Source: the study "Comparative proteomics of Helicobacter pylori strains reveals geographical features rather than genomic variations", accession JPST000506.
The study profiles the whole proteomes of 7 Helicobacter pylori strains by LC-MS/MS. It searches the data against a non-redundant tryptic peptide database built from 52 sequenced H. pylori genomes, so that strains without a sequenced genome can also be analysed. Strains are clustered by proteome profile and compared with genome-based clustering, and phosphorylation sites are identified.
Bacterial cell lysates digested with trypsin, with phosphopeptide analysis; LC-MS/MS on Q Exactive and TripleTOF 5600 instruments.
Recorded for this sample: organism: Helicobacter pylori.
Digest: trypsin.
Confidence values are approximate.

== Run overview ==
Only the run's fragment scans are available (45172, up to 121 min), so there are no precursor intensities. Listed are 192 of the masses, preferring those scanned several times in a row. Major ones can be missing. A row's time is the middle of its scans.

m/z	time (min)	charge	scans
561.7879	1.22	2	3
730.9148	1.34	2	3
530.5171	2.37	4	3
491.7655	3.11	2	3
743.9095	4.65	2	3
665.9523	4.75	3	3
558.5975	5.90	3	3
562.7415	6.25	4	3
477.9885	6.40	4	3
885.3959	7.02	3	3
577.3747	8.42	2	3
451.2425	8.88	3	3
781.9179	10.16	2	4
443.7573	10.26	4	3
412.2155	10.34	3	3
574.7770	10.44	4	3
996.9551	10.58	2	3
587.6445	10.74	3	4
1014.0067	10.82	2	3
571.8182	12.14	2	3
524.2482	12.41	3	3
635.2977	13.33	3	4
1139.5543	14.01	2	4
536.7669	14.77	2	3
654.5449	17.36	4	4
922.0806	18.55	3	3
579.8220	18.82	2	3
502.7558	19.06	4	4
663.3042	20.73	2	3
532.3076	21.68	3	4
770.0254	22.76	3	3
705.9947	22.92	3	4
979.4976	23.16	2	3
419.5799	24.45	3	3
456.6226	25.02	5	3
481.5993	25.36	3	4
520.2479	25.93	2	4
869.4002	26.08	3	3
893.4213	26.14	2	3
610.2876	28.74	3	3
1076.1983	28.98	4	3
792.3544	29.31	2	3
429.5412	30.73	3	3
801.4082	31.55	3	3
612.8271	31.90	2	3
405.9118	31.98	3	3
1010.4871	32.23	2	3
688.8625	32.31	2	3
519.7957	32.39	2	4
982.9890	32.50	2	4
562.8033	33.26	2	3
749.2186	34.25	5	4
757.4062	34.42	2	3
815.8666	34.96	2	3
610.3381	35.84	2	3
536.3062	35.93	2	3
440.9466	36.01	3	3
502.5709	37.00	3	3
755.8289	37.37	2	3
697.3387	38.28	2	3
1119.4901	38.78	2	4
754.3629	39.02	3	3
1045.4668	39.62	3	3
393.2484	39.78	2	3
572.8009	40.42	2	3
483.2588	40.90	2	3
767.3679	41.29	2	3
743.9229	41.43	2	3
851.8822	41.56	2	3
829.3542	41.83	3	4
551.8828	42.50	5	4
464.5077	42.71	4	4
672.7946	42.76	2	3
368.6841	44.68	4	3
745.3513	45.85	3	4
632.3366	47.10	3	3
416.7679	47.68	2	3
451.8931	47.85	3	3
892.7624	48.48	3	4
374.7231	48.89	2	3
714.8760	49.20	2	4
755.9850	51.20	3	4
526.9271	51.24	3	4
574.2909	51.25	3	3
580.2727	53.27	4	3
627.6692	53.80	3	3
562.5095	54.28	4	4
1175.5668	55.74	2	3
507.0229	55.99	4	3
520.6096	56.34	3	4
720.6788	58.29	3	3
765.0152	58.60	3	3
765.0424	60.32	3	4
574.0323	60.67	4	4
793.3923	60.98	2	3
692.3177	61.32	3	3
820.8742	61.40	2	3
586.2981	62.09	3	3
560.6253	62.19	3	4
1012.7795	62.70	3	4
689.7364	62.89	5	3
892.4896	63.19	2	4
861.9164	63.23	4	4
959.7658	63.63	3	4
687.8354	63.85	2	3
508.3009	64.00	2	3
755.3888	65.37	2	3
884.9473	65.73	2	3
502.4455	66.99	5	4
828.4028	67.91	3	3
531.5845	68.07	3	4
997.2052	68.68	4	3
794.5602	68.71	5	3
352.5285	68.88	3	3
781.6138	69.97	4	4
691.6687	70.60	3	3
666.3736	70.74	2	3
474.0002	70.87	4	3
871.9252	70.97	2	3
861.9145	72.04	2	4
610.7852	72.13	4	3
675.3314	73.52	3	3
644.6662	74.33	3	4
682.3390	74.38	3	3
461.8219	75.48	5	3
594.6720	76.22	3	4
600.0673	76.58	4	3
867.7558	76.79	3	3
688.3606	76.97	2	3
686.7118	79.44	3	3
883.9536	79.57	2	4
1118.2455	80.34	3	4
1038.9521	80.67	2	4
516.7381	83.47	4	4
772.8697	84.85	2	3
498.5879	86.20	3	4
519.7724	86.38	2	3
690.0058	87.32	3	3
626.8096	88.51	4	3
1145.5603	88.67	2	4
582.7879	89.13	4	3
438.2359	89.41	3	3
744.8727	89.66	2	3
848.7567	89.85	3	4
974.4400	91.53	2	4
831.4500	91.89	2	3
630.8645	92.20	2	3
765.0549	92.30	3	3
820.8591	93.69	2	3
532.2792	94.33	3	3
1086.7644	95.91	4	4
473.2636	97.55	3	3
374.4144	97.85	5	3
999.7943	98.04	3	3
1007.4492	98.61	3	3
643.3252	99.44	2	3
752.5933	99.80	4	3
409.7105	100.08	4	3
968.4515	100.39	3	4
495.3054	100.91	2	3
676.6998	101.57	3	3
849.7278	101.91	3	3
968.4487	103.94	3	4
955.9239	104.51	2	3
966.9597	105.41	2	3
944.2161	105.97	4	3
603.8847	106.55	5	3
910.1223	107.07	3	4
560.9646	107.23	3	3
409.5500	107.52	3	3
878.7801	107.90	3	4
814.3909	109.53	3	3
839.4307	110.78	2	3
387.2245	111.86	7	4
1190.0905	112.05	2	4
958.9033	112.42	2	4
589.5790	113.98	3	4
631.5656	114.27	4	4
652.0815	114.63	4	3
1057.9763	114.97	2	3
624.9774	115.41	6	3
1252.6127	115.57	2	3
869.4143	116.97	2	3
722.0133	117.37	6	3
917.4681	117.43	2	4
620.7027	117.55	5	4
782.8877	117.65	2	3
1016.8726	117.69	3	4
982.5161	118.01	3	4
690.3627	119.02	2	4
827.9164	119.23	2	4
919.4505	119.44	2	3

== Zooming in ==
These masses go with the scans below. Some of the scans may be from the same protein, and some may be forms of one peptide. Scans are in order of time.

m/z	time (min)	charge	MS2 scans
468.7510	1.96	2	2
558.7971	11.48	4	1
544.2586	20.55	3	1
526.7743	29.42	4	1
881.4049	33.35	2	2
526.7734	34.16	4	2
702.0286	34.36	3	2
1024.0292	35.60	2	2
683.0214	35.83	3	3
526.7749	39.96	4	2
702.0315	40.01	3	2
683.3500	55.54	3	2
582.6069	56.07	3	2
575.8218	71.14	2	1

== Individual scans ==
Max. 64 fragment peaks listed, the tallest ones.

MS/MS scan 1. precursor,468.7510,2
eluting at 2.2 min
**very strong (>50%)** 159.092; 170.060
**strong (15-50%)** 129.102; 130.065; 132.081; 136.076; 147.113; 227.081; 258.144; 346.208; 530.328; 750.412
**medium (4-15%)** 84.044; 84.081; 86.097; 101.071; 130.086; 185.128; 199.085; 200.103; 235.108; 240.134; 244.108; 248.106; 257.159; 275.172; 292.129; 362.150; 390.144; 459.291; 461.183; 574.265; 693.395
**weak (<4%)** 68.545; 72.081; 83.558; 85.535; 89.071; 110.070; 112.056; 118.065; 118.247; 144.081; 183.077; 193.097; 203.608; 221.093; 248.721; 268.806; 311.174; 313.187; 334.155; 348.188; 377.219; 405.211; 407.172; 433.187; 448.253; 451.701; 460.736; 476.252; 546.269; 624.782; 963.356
Rank 1: WGYALAQK
Probability: 99%
Fragment annotation:
147.113 → y1
275.172 → y2
346.208 → y3
459.291 → y4
530.328 → y5
693.395 → y6
750.412 → y7
244.108 → b2
407.172 → b3
129.102 → y1-H2O
130.086 → y1-NH3
257.159 → y2-H2O
258.144 → y2-NH3
185.128 → int(AL)
193.097 → int(GY-CO)
200.103 → int(AQ)
221.093 → int(GY)
235.108 → int(YA)
292.129 → int(GYA)
313.187 → int(LAQ)
405.211 → int(GYAL)
84.044 → immonium Q-NH3
84.081 → immonium K-NH3
86.097 → immonium L/I
101.071 → immonium Q
136.076 → immonium Y
159.092 → immonium W

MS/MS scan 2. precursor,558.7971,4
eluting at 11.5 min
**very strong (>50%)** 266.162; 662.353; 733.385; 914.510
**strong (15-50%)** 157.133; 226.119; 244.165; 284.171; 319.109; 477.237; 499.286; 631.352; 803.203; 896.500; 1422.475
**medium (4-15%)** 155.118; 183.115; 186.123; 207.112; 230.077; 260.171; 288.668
Rank 1: (cam)-KAIEYAIDNDKPSVTFVHK
Probability: 35%
Fragment annotation:
284.171 → y2
631.352 → y5
914.510 → y8
186.123 → b1
499.286 → b4
662.353 → b5
733.385 → b6
266.162 → y2-H2O
896.500 → y8-H2O
230.077 → int(DN)

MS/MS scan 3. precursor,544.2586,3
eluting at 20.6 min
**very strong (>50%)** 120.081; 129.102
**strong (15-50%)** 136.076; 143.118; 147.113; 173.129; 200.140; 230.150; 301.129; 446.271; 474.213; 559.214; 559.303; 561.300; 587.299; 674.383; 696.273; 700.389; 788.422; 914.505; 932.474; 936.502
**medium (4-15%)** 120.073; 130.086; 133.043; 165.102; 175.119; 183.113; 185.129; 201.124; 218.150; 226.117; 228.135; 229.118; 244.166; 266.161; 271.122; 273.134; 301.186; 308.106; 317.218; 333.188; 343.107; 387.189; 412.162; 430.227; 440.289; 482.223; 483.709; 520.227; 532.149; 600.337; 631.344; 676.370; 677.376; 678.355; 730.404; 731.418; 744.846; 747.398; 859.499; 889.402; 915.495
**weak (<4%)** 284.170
Rank 1: HYEEHFNLDLASR
Probability: 99%
Fragment annotation:
175.119 → y1
333.188 → y3
446.271 → y4
561.300 → y5
674.383 → y6
788.422 → y7
301.129 → b2
559.214 → b4
696.273 → b5
412.162 → b3-H2O
273.134 → a2
387.189 → int(DLAS)
120.081 → immonium F
136.076 → immonium Y

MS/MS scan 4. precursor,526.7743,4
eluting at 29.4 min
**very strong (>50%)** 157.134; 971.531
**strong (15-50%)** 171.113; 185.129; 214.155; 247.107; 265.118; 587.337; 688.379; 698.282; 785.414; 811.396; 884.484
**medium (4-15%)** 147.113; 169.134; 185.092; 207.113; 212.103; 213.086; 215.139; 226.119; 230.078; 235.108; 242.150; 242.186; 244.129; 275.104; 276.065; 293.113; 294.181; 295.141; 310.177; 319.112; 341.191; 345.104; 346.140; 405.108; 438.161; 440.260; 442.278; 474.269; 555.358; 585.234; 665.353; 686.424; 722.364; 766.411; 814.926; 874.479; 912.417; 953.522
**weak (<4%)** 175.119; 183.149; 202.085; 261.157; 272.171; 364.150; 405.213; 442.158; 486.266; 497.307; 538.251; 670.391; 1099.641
Rank 1: AIEYAIDNDKPSVTFVH(cam)K
Probability: 90%
Fragment annotation:
147.113 → y1
341.191 → y2
440.260 → y3
587.337 → y4
688.379 → y5
874.479 → y7
971.531 → y8
486.266 → y8^2
722.364 → y12^2
185.129 → b2
953.522 → y8-H2O
157.134 → a2
185.092 → int(PS)
207.113 → int(YA-CO)
230.078 → int(DN)
235.108 → int(YA)
244.129 → int(DK)
265.118 → int(EY-CO)
275.104 → int(EY-H2O)
293.113 → int(EY)
345.104 → int(DND)
346.140 → int(EYA-H2O)
364.150 → int(EYA)

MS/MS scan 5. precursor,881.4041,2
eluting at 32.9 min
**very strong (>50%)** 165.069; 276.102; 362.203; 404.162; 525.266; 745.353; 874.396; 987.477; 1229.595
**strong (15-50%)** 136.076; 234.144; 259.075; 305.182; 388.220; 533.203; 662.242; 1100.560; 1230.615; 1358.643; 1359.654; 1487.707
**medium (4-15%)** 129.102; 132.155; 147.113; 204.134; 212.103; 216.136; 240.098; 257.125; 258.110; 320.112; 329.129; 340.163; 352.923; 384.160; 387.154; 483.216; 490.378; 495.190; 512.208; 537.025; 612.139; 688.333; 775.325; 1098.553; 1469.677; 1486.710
Rank 1: M(ox)QQEEIIEGYYGASK
Probability: 99%
Fragment annotation:
147.113 → y1
234.144 → y2
305.182 → y3
362.203 → y4
525.266 → y5
688.333 → y6
745.353 → y7
874.396 → y8
987.477 → y9
1100.560 → y10
1229.595 → y11
1358.643 → y12
1486.710 → y13
276.102 → b2
404.162 → b3
533.203 → b4
662.242 → b5
775.325 → b6
129.102 → y1-H2O
216.136 → y2-H2O
1469.677 → y13-NH3
212.103 → b2-CH4SO
259.075 → b2-NH3
340.163 → b3-CH4SO
240.098 → int(QE-H2O)
257.125 → int(QQ)
258.110 → int(QE)
387.154 → int(QEE)
136.076 → immonium Y
1359.654 → y12 M+1
1487.707 → y13 M+1

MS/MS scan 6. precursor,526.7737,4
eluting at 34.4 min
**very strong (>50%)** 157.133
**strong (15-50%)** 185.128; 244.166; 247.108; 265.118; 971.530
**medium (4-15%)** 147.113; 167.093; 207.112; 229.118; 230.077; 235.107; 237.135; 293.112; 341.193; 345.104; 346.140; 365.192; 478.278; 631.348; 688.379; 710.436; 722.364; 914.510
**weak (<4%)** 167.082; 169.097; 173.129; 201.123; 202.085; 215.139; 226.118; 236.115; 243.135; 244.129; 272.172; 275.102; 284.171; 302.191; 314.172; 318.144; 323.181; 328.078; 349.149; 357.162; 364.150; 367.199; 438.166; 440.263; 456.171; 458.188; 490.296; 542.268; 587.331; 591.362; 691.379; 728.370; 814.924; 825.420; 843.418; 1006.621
The same precursor as scan 4, but 5 min later. Recurring here: that scan's b2, y1, y2, y3, y4, y5, y8 and y12^2.
Rank 1: AIEYAIDNDKPSVTFVH(cam)K
Probability: 75%
Fragment annotation:
147.113 → y1
341.193 → y2
440.263 → y3
587.331 → y4
688.379 → y5
971.530 → y8
722.364 → y12^2
185.128 → b2
314.172 → b3
323.181 → y2-H2O
157.133 → a2
173.129 → int(VT-CO)
201.123 → int(VT)
207.112 → int(YA-CO)
215.139 → int(IE-CO)
229.118 → int(ID)
230.077 → int(DN)
235.107 → int(YA)
243.135 → int(IE)
244.129 → int(DK)
265.118 → int(EY-CO)
275.102 → int(EY-H2O)
293.112 → int(EY)
345.104 → int(DND)
346.140 → int(EYA-H2O)
364.150 → int(EYA)
458.188 → int(IDND)
631.348 → int(PSVTFV)

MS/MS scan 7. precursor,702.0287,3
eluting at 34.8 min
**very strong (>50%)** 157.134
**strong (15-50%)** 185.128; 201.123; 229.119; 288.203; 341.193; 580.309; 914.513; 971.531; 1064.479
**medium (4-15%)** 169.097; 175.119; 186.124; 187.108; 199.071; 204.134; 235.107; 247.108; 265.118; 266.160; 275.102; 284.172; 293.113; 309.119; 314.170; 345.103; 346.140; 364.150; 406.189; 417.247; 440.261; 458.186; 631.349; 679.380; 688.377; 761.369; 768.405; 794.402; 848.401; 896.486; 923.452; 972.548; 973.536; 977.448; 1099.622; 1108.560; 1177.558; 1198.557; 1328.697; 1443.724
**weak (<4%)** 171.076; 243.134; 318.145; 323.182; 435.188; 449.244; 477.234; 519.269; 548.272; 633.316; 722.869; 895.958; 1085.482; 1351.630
The same neutral mass as scan 4, at another charge, but 5 min later. A modification may sit on another residue here, which would move the fragments between the two sites. Recurring here: that scan's b2, y2, y3, y5 and y8.
Rank 1: AIEYAIDNDKPSVTFVHK(cam)
Probability: 75%
Fragment annotation:
204.134 → y1
341.193 → y2
440.261 → y3
688.377 → y5
971.531 → y8
1099.622 → y9
1328.697 → y11
1443.724 → y12
895.958 → y15^2
185.128 → b2
314.170 → b3
477.234 → b4
548.272 → b5
186.124 → y1-H2O
187.108 → y1-NH3
323.182 → y2-H2O
157.134 → a2
345.103 → int(DND)
346.140 → int(EYA-H2O)
364.150 → int(EYA)
458.186 → int(IDND)
631.349 → int(PSVTFV)

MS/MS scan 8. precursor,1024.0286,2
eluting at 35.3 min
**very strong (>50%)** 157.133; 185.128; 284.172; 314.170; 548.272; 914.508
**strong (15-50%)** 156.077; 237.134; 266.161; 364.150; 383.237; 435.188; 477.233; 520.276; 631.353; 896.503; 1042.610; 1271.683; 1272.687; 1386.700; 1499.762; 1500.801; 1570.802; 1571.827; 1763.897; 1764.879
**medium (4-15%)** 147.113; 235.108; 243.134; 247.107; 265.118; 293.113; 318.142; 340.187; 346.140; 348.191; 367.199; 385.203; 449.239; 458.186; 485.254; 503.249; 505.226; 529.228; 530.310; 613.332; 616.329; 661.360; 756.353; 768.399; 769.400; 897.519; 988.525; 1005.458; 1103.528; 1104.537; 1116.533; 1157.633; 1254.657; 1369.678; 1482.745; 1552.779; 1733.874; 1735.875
Against scan 4, the neutral mass is about 57.03 Da lighter. Recurring here: scan 4's b2 and y1. Moved by the same mass: scan 4's y2 to 284.172, y3 to 383.237, y4 to 530.310, y5 to 631.353, y8 to 914.508.
Rank 1: AIEYAIDNDKPSVTFVHK
Probability: 99%
Fragment annotation:
147.113 → y1
284.172 → y2
383.237 → y3
530.310 → y4
631.353 → y5
914.508 → y8
1042.610 → y9
1157.633 → y10
1271.683 → y11
1386.700 → y12
1499.762 → y13
1570.802 → y14
1733.874 → y15
988.525 → y17^2
185.128 → b2
314.170 → b3
477.233 → b4
548.272 → b5
661.360 → b6
1005.458 → b9
1763.897 → b16
266.161 → y2-H2O
896.503 → y8-H2O
1254.657 → y11-NH3
1369.678 → y12-NH3
1482.745 → y13-NH3
1116.533 → b10-NH3
157.133 → a2
449.239 → a4
520.276 → a5
235.108 → int(YA)
237.134 → int(VH)
243.134 → int(IE)
265.118 → int(EY-CO)
293.113 → int(EY)
346.140 → int(EYA-H2O)
348.191 → int(YAI)
364.150 → int(EYA)
458.186 → int(IDND)
485.254 → int(TFVH)
1272.687 → y11 M+1

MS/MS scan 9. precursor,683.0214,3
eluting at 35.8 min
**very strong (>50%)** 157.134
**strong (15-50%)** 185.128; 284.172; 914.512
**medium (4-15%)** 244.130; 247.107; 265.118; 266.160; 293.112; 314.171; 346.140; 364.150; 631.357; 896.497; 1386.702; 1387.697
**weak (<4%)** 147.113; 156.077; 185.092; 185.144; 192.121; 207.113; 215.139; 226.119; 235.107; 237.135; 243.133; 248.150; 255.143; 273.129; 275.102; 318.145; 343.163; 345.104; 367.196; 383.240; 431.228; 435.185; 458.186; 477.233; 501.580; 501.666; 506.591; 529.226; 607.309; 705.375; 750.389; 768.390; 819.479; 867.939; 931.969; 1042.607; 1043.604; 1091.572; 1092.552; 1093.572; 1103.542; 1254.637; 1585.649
Same neutral mass as scan 8, at another charge and at about the same time. The peaks in common include that scan's b4, y1, y2, y3, y5, y8, y9 and y12.
Rank 1: AIEYAIDNDKPSVTFVHK
Probability: 99%
Fragment annotation:
147.113 → y1
284.172 → y2
383.240 → y3
192.121 → y3^2
631.357 → y5
914.512 → y8
1042.607 → y9
1386.702 → y12
750.389 → y13^2
931.969 → y16^2
185.128 → b2
314.171 → b3
477.233 → b4
266.160 → y2-H2O
896.497 → y8-H2O
1254.637 → y11-NH3
157.134 → a2
185.092 → int(PS)
207.113 → int(YA-CO)
215.139 → int(IE-CO)
235.107 → int(YA)
237.135 → int(VH)
243.133 → int(IE)
244.130 → int(DK)
265.118 → int(EY-CO)
275.102 → int(EY-H2O)
293.112 → int(EY)
343.163 → int(IDN)
345.104 → int(DND)
346.140 → int(EYA-H2O)
364.150 → int(EYA)
458.186 → int(IDND)
1043.604 → y9 M+1
1387.697 → y12 M+1

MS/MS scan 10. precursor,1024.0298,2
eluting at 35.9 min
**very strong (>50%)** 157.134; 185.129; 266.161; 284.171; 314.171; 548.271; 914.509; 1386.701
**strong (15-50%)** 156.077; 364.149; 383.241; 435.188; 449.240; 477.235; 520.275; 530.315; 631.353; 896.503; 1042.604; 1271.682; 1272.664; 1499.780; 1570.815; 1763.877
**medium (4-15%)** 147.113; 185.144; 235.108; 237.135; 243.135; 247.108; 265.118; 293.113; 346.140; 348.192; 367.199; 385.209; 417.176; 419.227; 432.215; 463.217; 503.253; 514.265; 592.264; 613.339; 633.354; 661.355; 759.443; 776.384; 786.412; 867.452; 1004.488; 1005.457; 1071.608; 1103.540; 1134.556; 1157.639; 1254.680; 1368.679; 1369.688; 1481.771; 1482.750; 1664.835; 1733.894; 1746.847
Same precursor as scan 8. Recurring here: scan 8's y8, y9, y10, y11, y12, y13, y14 and y15.
Rank 1: AIEYAIDNDKPSVTFVHK
Probability: 99%
Fragment annotation:
147.113 → y1
284.171 → y2
383.241 → y3
530.315 → y4
631.353 → y5
914.509 → y8
1042.604 → y9
1157.639 → y10
1271.682 → y11
1386.701 → y12
1499.780 → y13
1570.815 → y14
1733.894 → y15
867.452 → y15^2
185.129 → b2
314.171 → b3
477.235 → b4
548.271 → b5
661.355 → b6
776.384 → b7
1005.457 → b9
1664.835 → b15
1763.877 → b16
266.161 → y2-H2O
613.339 → y5-H2O
896.503 → y8-H2O
1368.679 → y12-H2O
1369.688 → y12-NH3
1481.771 → y13-H2O
1482.750 → y13-NH3
1746.847 → b16-NH3
157.134 → a2
449.240 → a4
520.275 → a5
235.108 → int(YA)
237.135 → int(VH)
243.135 → int(IE)
265.118 → int(EY-CO)
293.113 → int(EY)
346.140 → int(EYA-H2O)
348.192 → int(YAI)
364.149 → int(EYA)
385.209 → int(PSVT)
463.217 → int(YAID)

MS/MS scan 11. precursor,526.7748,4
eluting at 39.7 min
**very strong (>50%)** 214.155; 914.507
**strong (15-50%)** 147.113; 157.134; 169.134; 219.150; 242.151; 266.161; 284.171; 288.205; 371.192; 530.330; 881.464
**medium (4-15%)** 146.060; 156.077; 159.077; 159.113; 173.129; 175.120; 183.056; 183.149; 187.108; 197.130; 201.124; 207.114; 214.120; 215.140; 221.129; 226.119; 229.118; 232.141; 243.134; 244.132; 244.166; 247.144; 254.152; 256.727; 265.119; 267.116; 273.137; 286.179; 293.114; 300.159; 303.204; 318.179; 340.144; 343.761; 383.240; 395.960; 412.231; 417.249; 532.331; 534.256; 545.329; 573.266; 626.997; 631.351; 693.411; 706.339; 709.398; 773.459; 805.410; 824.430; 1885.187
Rank 1: (cam)-AIEYAIDNDKPSVTFVHK
Probability: 40%
Fragment annotation:
147.113 → y1
284.171 → y2
383.240 → y3
631.351 → y5
914.507 → y8
242.151 → b2
371.192 → b3
534.256 → b4
266.161 → y2-H2O
214.155 → a2

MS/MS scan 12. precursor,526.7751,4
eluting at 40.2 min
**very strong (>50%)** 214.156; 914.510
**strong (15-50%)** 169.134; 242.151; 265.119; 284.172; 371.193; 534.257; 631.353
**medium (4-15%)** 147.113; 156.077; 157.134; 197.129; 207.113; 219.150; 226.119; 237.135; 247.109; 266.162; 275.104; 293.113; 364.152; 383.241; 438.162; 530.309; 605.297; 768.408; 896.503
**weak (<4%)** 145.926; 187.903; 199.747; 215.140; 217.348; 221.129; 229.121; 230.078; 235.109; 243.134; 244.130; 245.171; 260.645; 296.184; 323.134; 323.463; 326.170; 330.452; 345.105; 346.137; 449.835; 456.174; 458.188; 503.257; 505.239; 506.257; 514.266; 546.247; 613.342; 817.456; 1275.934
Against scan 10, the neutral mass is about 57.03 Da heavier. Recurring here: that scan's y1, y2, y3, y4, y5 and y8. Moved by the same mass: scan 10's b2 to 242.151, b3 to 371.193, b4 to 534.257, b5 to 605.297.
Rank 1: (cam)-AIEYAIDNDKPSVTFVHK
Probability: 75%
Fragment annotation:
147.113 → y1
284.172 → y2
383.241 → y3
530.309 → y4
631.353 → y5
817.456 → y7
914.510 → y8
242.151 → b2
371.193 → b3
534.257 → b4
605.297 → b5
266.162 → y2-H2O
613.342 → y5-H2O
896.503 → y8-H2O
214.156 → a2
207.113 → int(YA-CO)
215.140 → int(IE-CO)
230.078 → int(DN)
235.109 → int(YA)
237.135 → int(VH)
243.134 → int(IE)
244.130 → int(DK)
265.119 → int(EY-CO)
275.104 → int(EY-H2O)
293.113 → int(EY)
345.105 → int(DND)
364.152 → int(EYA)
458.188 → int(IDND)

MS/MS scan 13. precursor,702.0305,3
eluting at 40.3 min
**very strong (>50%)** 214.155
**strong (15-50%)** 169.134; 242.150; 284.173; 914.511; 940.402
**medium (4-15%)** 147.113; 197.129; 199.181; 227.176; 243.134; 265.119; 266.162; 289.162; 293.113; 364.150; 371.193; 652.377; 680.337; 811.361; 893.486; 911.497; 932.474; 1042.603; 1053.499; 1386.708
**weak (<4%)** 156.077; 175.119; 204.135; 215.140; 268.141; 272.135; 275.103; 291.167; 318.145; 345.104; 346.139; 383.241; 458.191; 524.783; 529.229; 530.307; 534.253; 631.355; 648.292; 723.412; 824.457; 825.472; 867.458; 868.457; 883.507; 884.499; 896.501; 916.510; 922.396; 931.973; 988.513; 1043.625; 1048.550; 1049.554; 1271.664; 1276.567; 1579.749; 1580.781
Relative to scan 10, the neutral mass is about 57.02 Da heavier. The peaks in common include scan 10's y3, y4, y5, y8, y9, y11, y12 and y15^2. Shifted by that mass: that scan's b2 to 242.150, b3 to 371.193, b4 to 534.253.
Rank 1: (cam)-AIEYAIDNDKPSVTFVHK
Probability: 85%
Fragment annotation:
147.113 → y1
284.173 → y2
383.241 → y3
530.307 → y4
631.355 → y5
914.511 → y8
1042.603 → y9
1271.664 → y11
1386.708 → y12
867.458 → y15^2
931.973 → y16^2
988.513 → y17^2
242.150 → b2
371.193 → b3
534.253 → b4
266.162 → y2-H2O
896.501 → y8-H2O
214.155 → a2
215.140 → int(IE-CO)
243.134 → int(IE)
265.119 → int(EY-CO)
275.103 → int(EY-H2O)
293.113 → int(EY)
345.104 → int(DND)
346.139 → int(EYA-H2O)
364.150 → int(EYA)
458.191 → int(IDND)
932.474 → y16^2 M+1

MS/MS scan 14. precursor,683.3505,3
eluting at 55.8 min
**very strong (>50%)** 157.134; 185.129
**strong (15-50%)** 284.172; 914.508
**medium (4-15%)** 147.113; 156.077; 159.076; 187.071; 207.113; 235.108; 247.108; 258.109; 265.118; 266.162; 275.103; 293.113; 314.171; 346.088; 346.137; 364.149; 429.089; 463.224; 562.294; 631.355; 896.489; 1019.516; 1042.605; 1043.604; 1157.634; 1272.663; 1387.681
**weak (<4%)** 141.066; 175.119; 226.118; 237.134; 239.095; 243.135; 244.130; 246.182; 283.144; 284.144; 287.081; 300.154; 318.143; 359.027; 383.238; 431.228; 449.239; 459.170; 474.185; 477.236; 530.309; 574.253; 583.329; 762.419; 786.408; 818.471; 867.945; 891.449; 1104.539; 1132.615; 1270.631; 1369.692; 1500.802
Compared with scan 10, the neutral mass is about 0.98 Da heavier. Recurring here: scan 10's y1, y2, y3, y4, y5, y8, y9 and y10. Shifted by that mass, divided by the ion's charge: scan 10's y11 to 1272.663, y12 to 1387.681, y15^2 to 867.945.
Rank 1: AIEYAIDN(deam)DKPSVTFVHK
Probability: 99%
Fragment annotation:
147.113 → y1
284.172 → y2
383.238 → y3
530.309 → y4
631.355 → y5
914.508 → y8
1042.605 → y9
1157.634 → y10
1272.663 → y11
1387.681 → y12
786.408 → y14^2
867.945 → y15^2
185.129 → b2
314.171 → b3
477.236 → b4
266.162 → y2-H2O
896.489 → y8-H2O
449.239 → y8-NH3^2
157.134 → a2
207.113 → int(YA-CO)
235.108 → int(YA)
237.134 → int(VH)
243.135 → int(IE)
244.130 → int(DK)
265.118 → int(EY-CO)
275.103 → int(EY-H2O)
293.113 → int(EY)
300.154 → int(AID)
346.088 → int(DN(deam)D)
364.149 → int(EYA)
459.170 → int(IDN(deam)D)
474.185 → int(DN(deam)DK)
1043.604 → y9 M+1

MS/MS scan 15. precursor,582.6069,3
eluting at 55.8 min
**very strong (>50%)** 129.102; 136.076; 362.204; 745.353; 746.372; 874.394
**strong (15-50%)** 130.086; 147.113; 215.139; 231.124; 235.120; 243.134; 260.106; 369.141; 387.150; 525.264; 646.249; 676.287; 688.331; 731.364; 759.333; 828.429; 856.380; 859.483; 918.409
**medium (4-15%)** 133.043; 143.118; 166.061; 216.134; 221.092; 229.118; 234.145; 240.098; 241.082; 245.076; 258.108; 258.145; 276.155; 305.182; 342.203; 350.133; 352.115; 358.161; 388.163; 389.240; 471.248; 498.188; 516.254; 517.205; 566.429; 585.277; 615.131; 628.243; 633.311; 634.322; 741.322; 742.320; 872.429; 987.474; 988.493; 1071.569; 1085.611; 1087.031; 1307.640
Relative to scan 5, the neutral mass is about 15.99 Da lighter. The peaks in common include that scan's y2, y3, y4, y5, y6, y7, y8 and y9. Moved by the same mass: that scan's b2 to 260.106, b3 to 388.163, b4 to 517.205, b5 to 646.249, b6 to 759.333.
Rank 1: MQQEEIIEGYYGASK
Probability: 99%
Fragment annotation:
147.113 → y1
234.145 → y2
305.182 → y3
362.204 → y4
525.264 → y5
688.331 → y6
745.353 → y7
874.394 → y8
987.474 → y9
260.106 → b2
388.163 → b3
517.205 → b4
646.249 → b5
759.333 → b6
872.429 → b7
129.102 → y1-H2O
130.086 → y1-NH3
216.134 → y2-H2O
856.380 → y8-H2O
628.243 → b5-H2O
741.322 → b6-H2O
215.139 → int(EI-CO)
221.092 → int(GY)
240.098 → int(QE-H2O)
243.134 → int(EI)
258.108 → int(QE)
350.133 → int(EGY)
369.141 → int(QEE-H2O)
387.150 → int(QEE)
136.076 → immonium Y

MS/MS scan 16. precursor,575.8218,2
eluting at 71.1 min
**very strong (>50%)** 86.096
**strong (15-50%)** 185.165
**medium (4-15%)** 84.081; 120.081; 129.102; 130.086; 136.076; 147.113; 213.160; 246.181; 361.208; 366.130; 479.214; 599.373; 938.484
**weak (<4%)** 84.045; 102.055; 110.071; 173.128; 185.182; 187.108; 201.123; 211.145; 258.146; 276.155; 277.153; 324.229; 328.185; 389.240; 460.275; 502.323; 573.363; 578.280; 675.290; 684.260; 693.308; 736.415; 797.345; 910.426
Rank 1: LVSDYLVDVK
Probability: 99%
Fragment annotation:
147.113 → y1
246.181 → y2
361.208 → y3
460.275 → y4
573.363 → y5
736.415 → y6
938.484 → y8
213.160 → b2
578.280 → b5
129.102 → y1-H2O
130.086 → y1-NH3
185.165 → a2
187.108 → int(VS)
277.153 → int(YL)
328.185 → int(LVD)
366.130 → int(SDY)
479.214 → int(SDYL)
84.081 → immonium K-NH3
86.096 → immonium L/I
136.076 → immonium Y

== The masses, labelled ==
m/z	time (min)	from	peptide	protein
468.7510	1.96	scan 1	WGYALAQK	icd
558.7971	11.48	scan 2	(cam)-KAIEYAIDNDKPSVTFVHK (only a guess)	icd, if the peptide is right
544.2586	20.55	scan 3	HYEEHFNLDLASR	Nucleotidyl transferase AbiEii/AbiGii toxin family protein (A0A3G1LWR5)
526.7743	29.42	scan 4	AIEYAIDNDKPSVTFVH(cam)K	icd
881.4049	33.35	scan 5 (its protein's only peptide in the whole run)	M(ox)QQEEIIEGYYGASK	frdC (rests on one peptide)
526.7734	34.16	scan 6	AIEYAIDNDKPSVTFVH(cam)K (uncertain)	icd, if the peptide is right
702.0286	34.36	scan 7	AIEYAIDNDKPSVTFVHK(cam) (uncertain)	icd, if the peptide is right
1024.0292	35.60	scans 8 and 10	AIEYAIDNDKPSVTFVHK	icd
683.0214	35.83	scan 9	AIEYAIDNDKPSVTFVHK	icd
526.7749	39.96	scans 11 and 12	(cam)-AIEYAIDNDKPSVTFVHK (uncertain)	icd, if the peptide is right
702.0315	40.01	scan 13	(cam)-AIEYAIDNDKPSVTFVHK	icd
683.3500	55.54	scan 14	AIEYAIDN(deam)DKPSVTFVHK	icd
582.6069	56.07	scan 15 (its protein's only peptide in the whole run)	MQQEEIIEGYYGASK	frdC (rests on one peptide)
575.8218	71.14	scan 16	LVSDYLVDVK	Nucleotidyl transferase AbiEii/AbiGii toxin family protein (A0A3G1LWR5)

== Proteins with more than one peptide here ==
- Scans 1, 4, 8, 9, 10, 13 and 14: 2 peptides of Isocitrate dehydrogenase [NADP] (icd, P56063). These scans cover residues 222-239 and 253-260 of its 425 residues. Scans 2, 6, 7, 11 and 12 may belong here too.
- Scans 3 and 16: 2 peptides of Nucleotidyl transferase AbiEii/AbiGii toxin family protein (A0A3G1LWR5). These scans cover residues 169-181 and 192-201 of its 267 residues.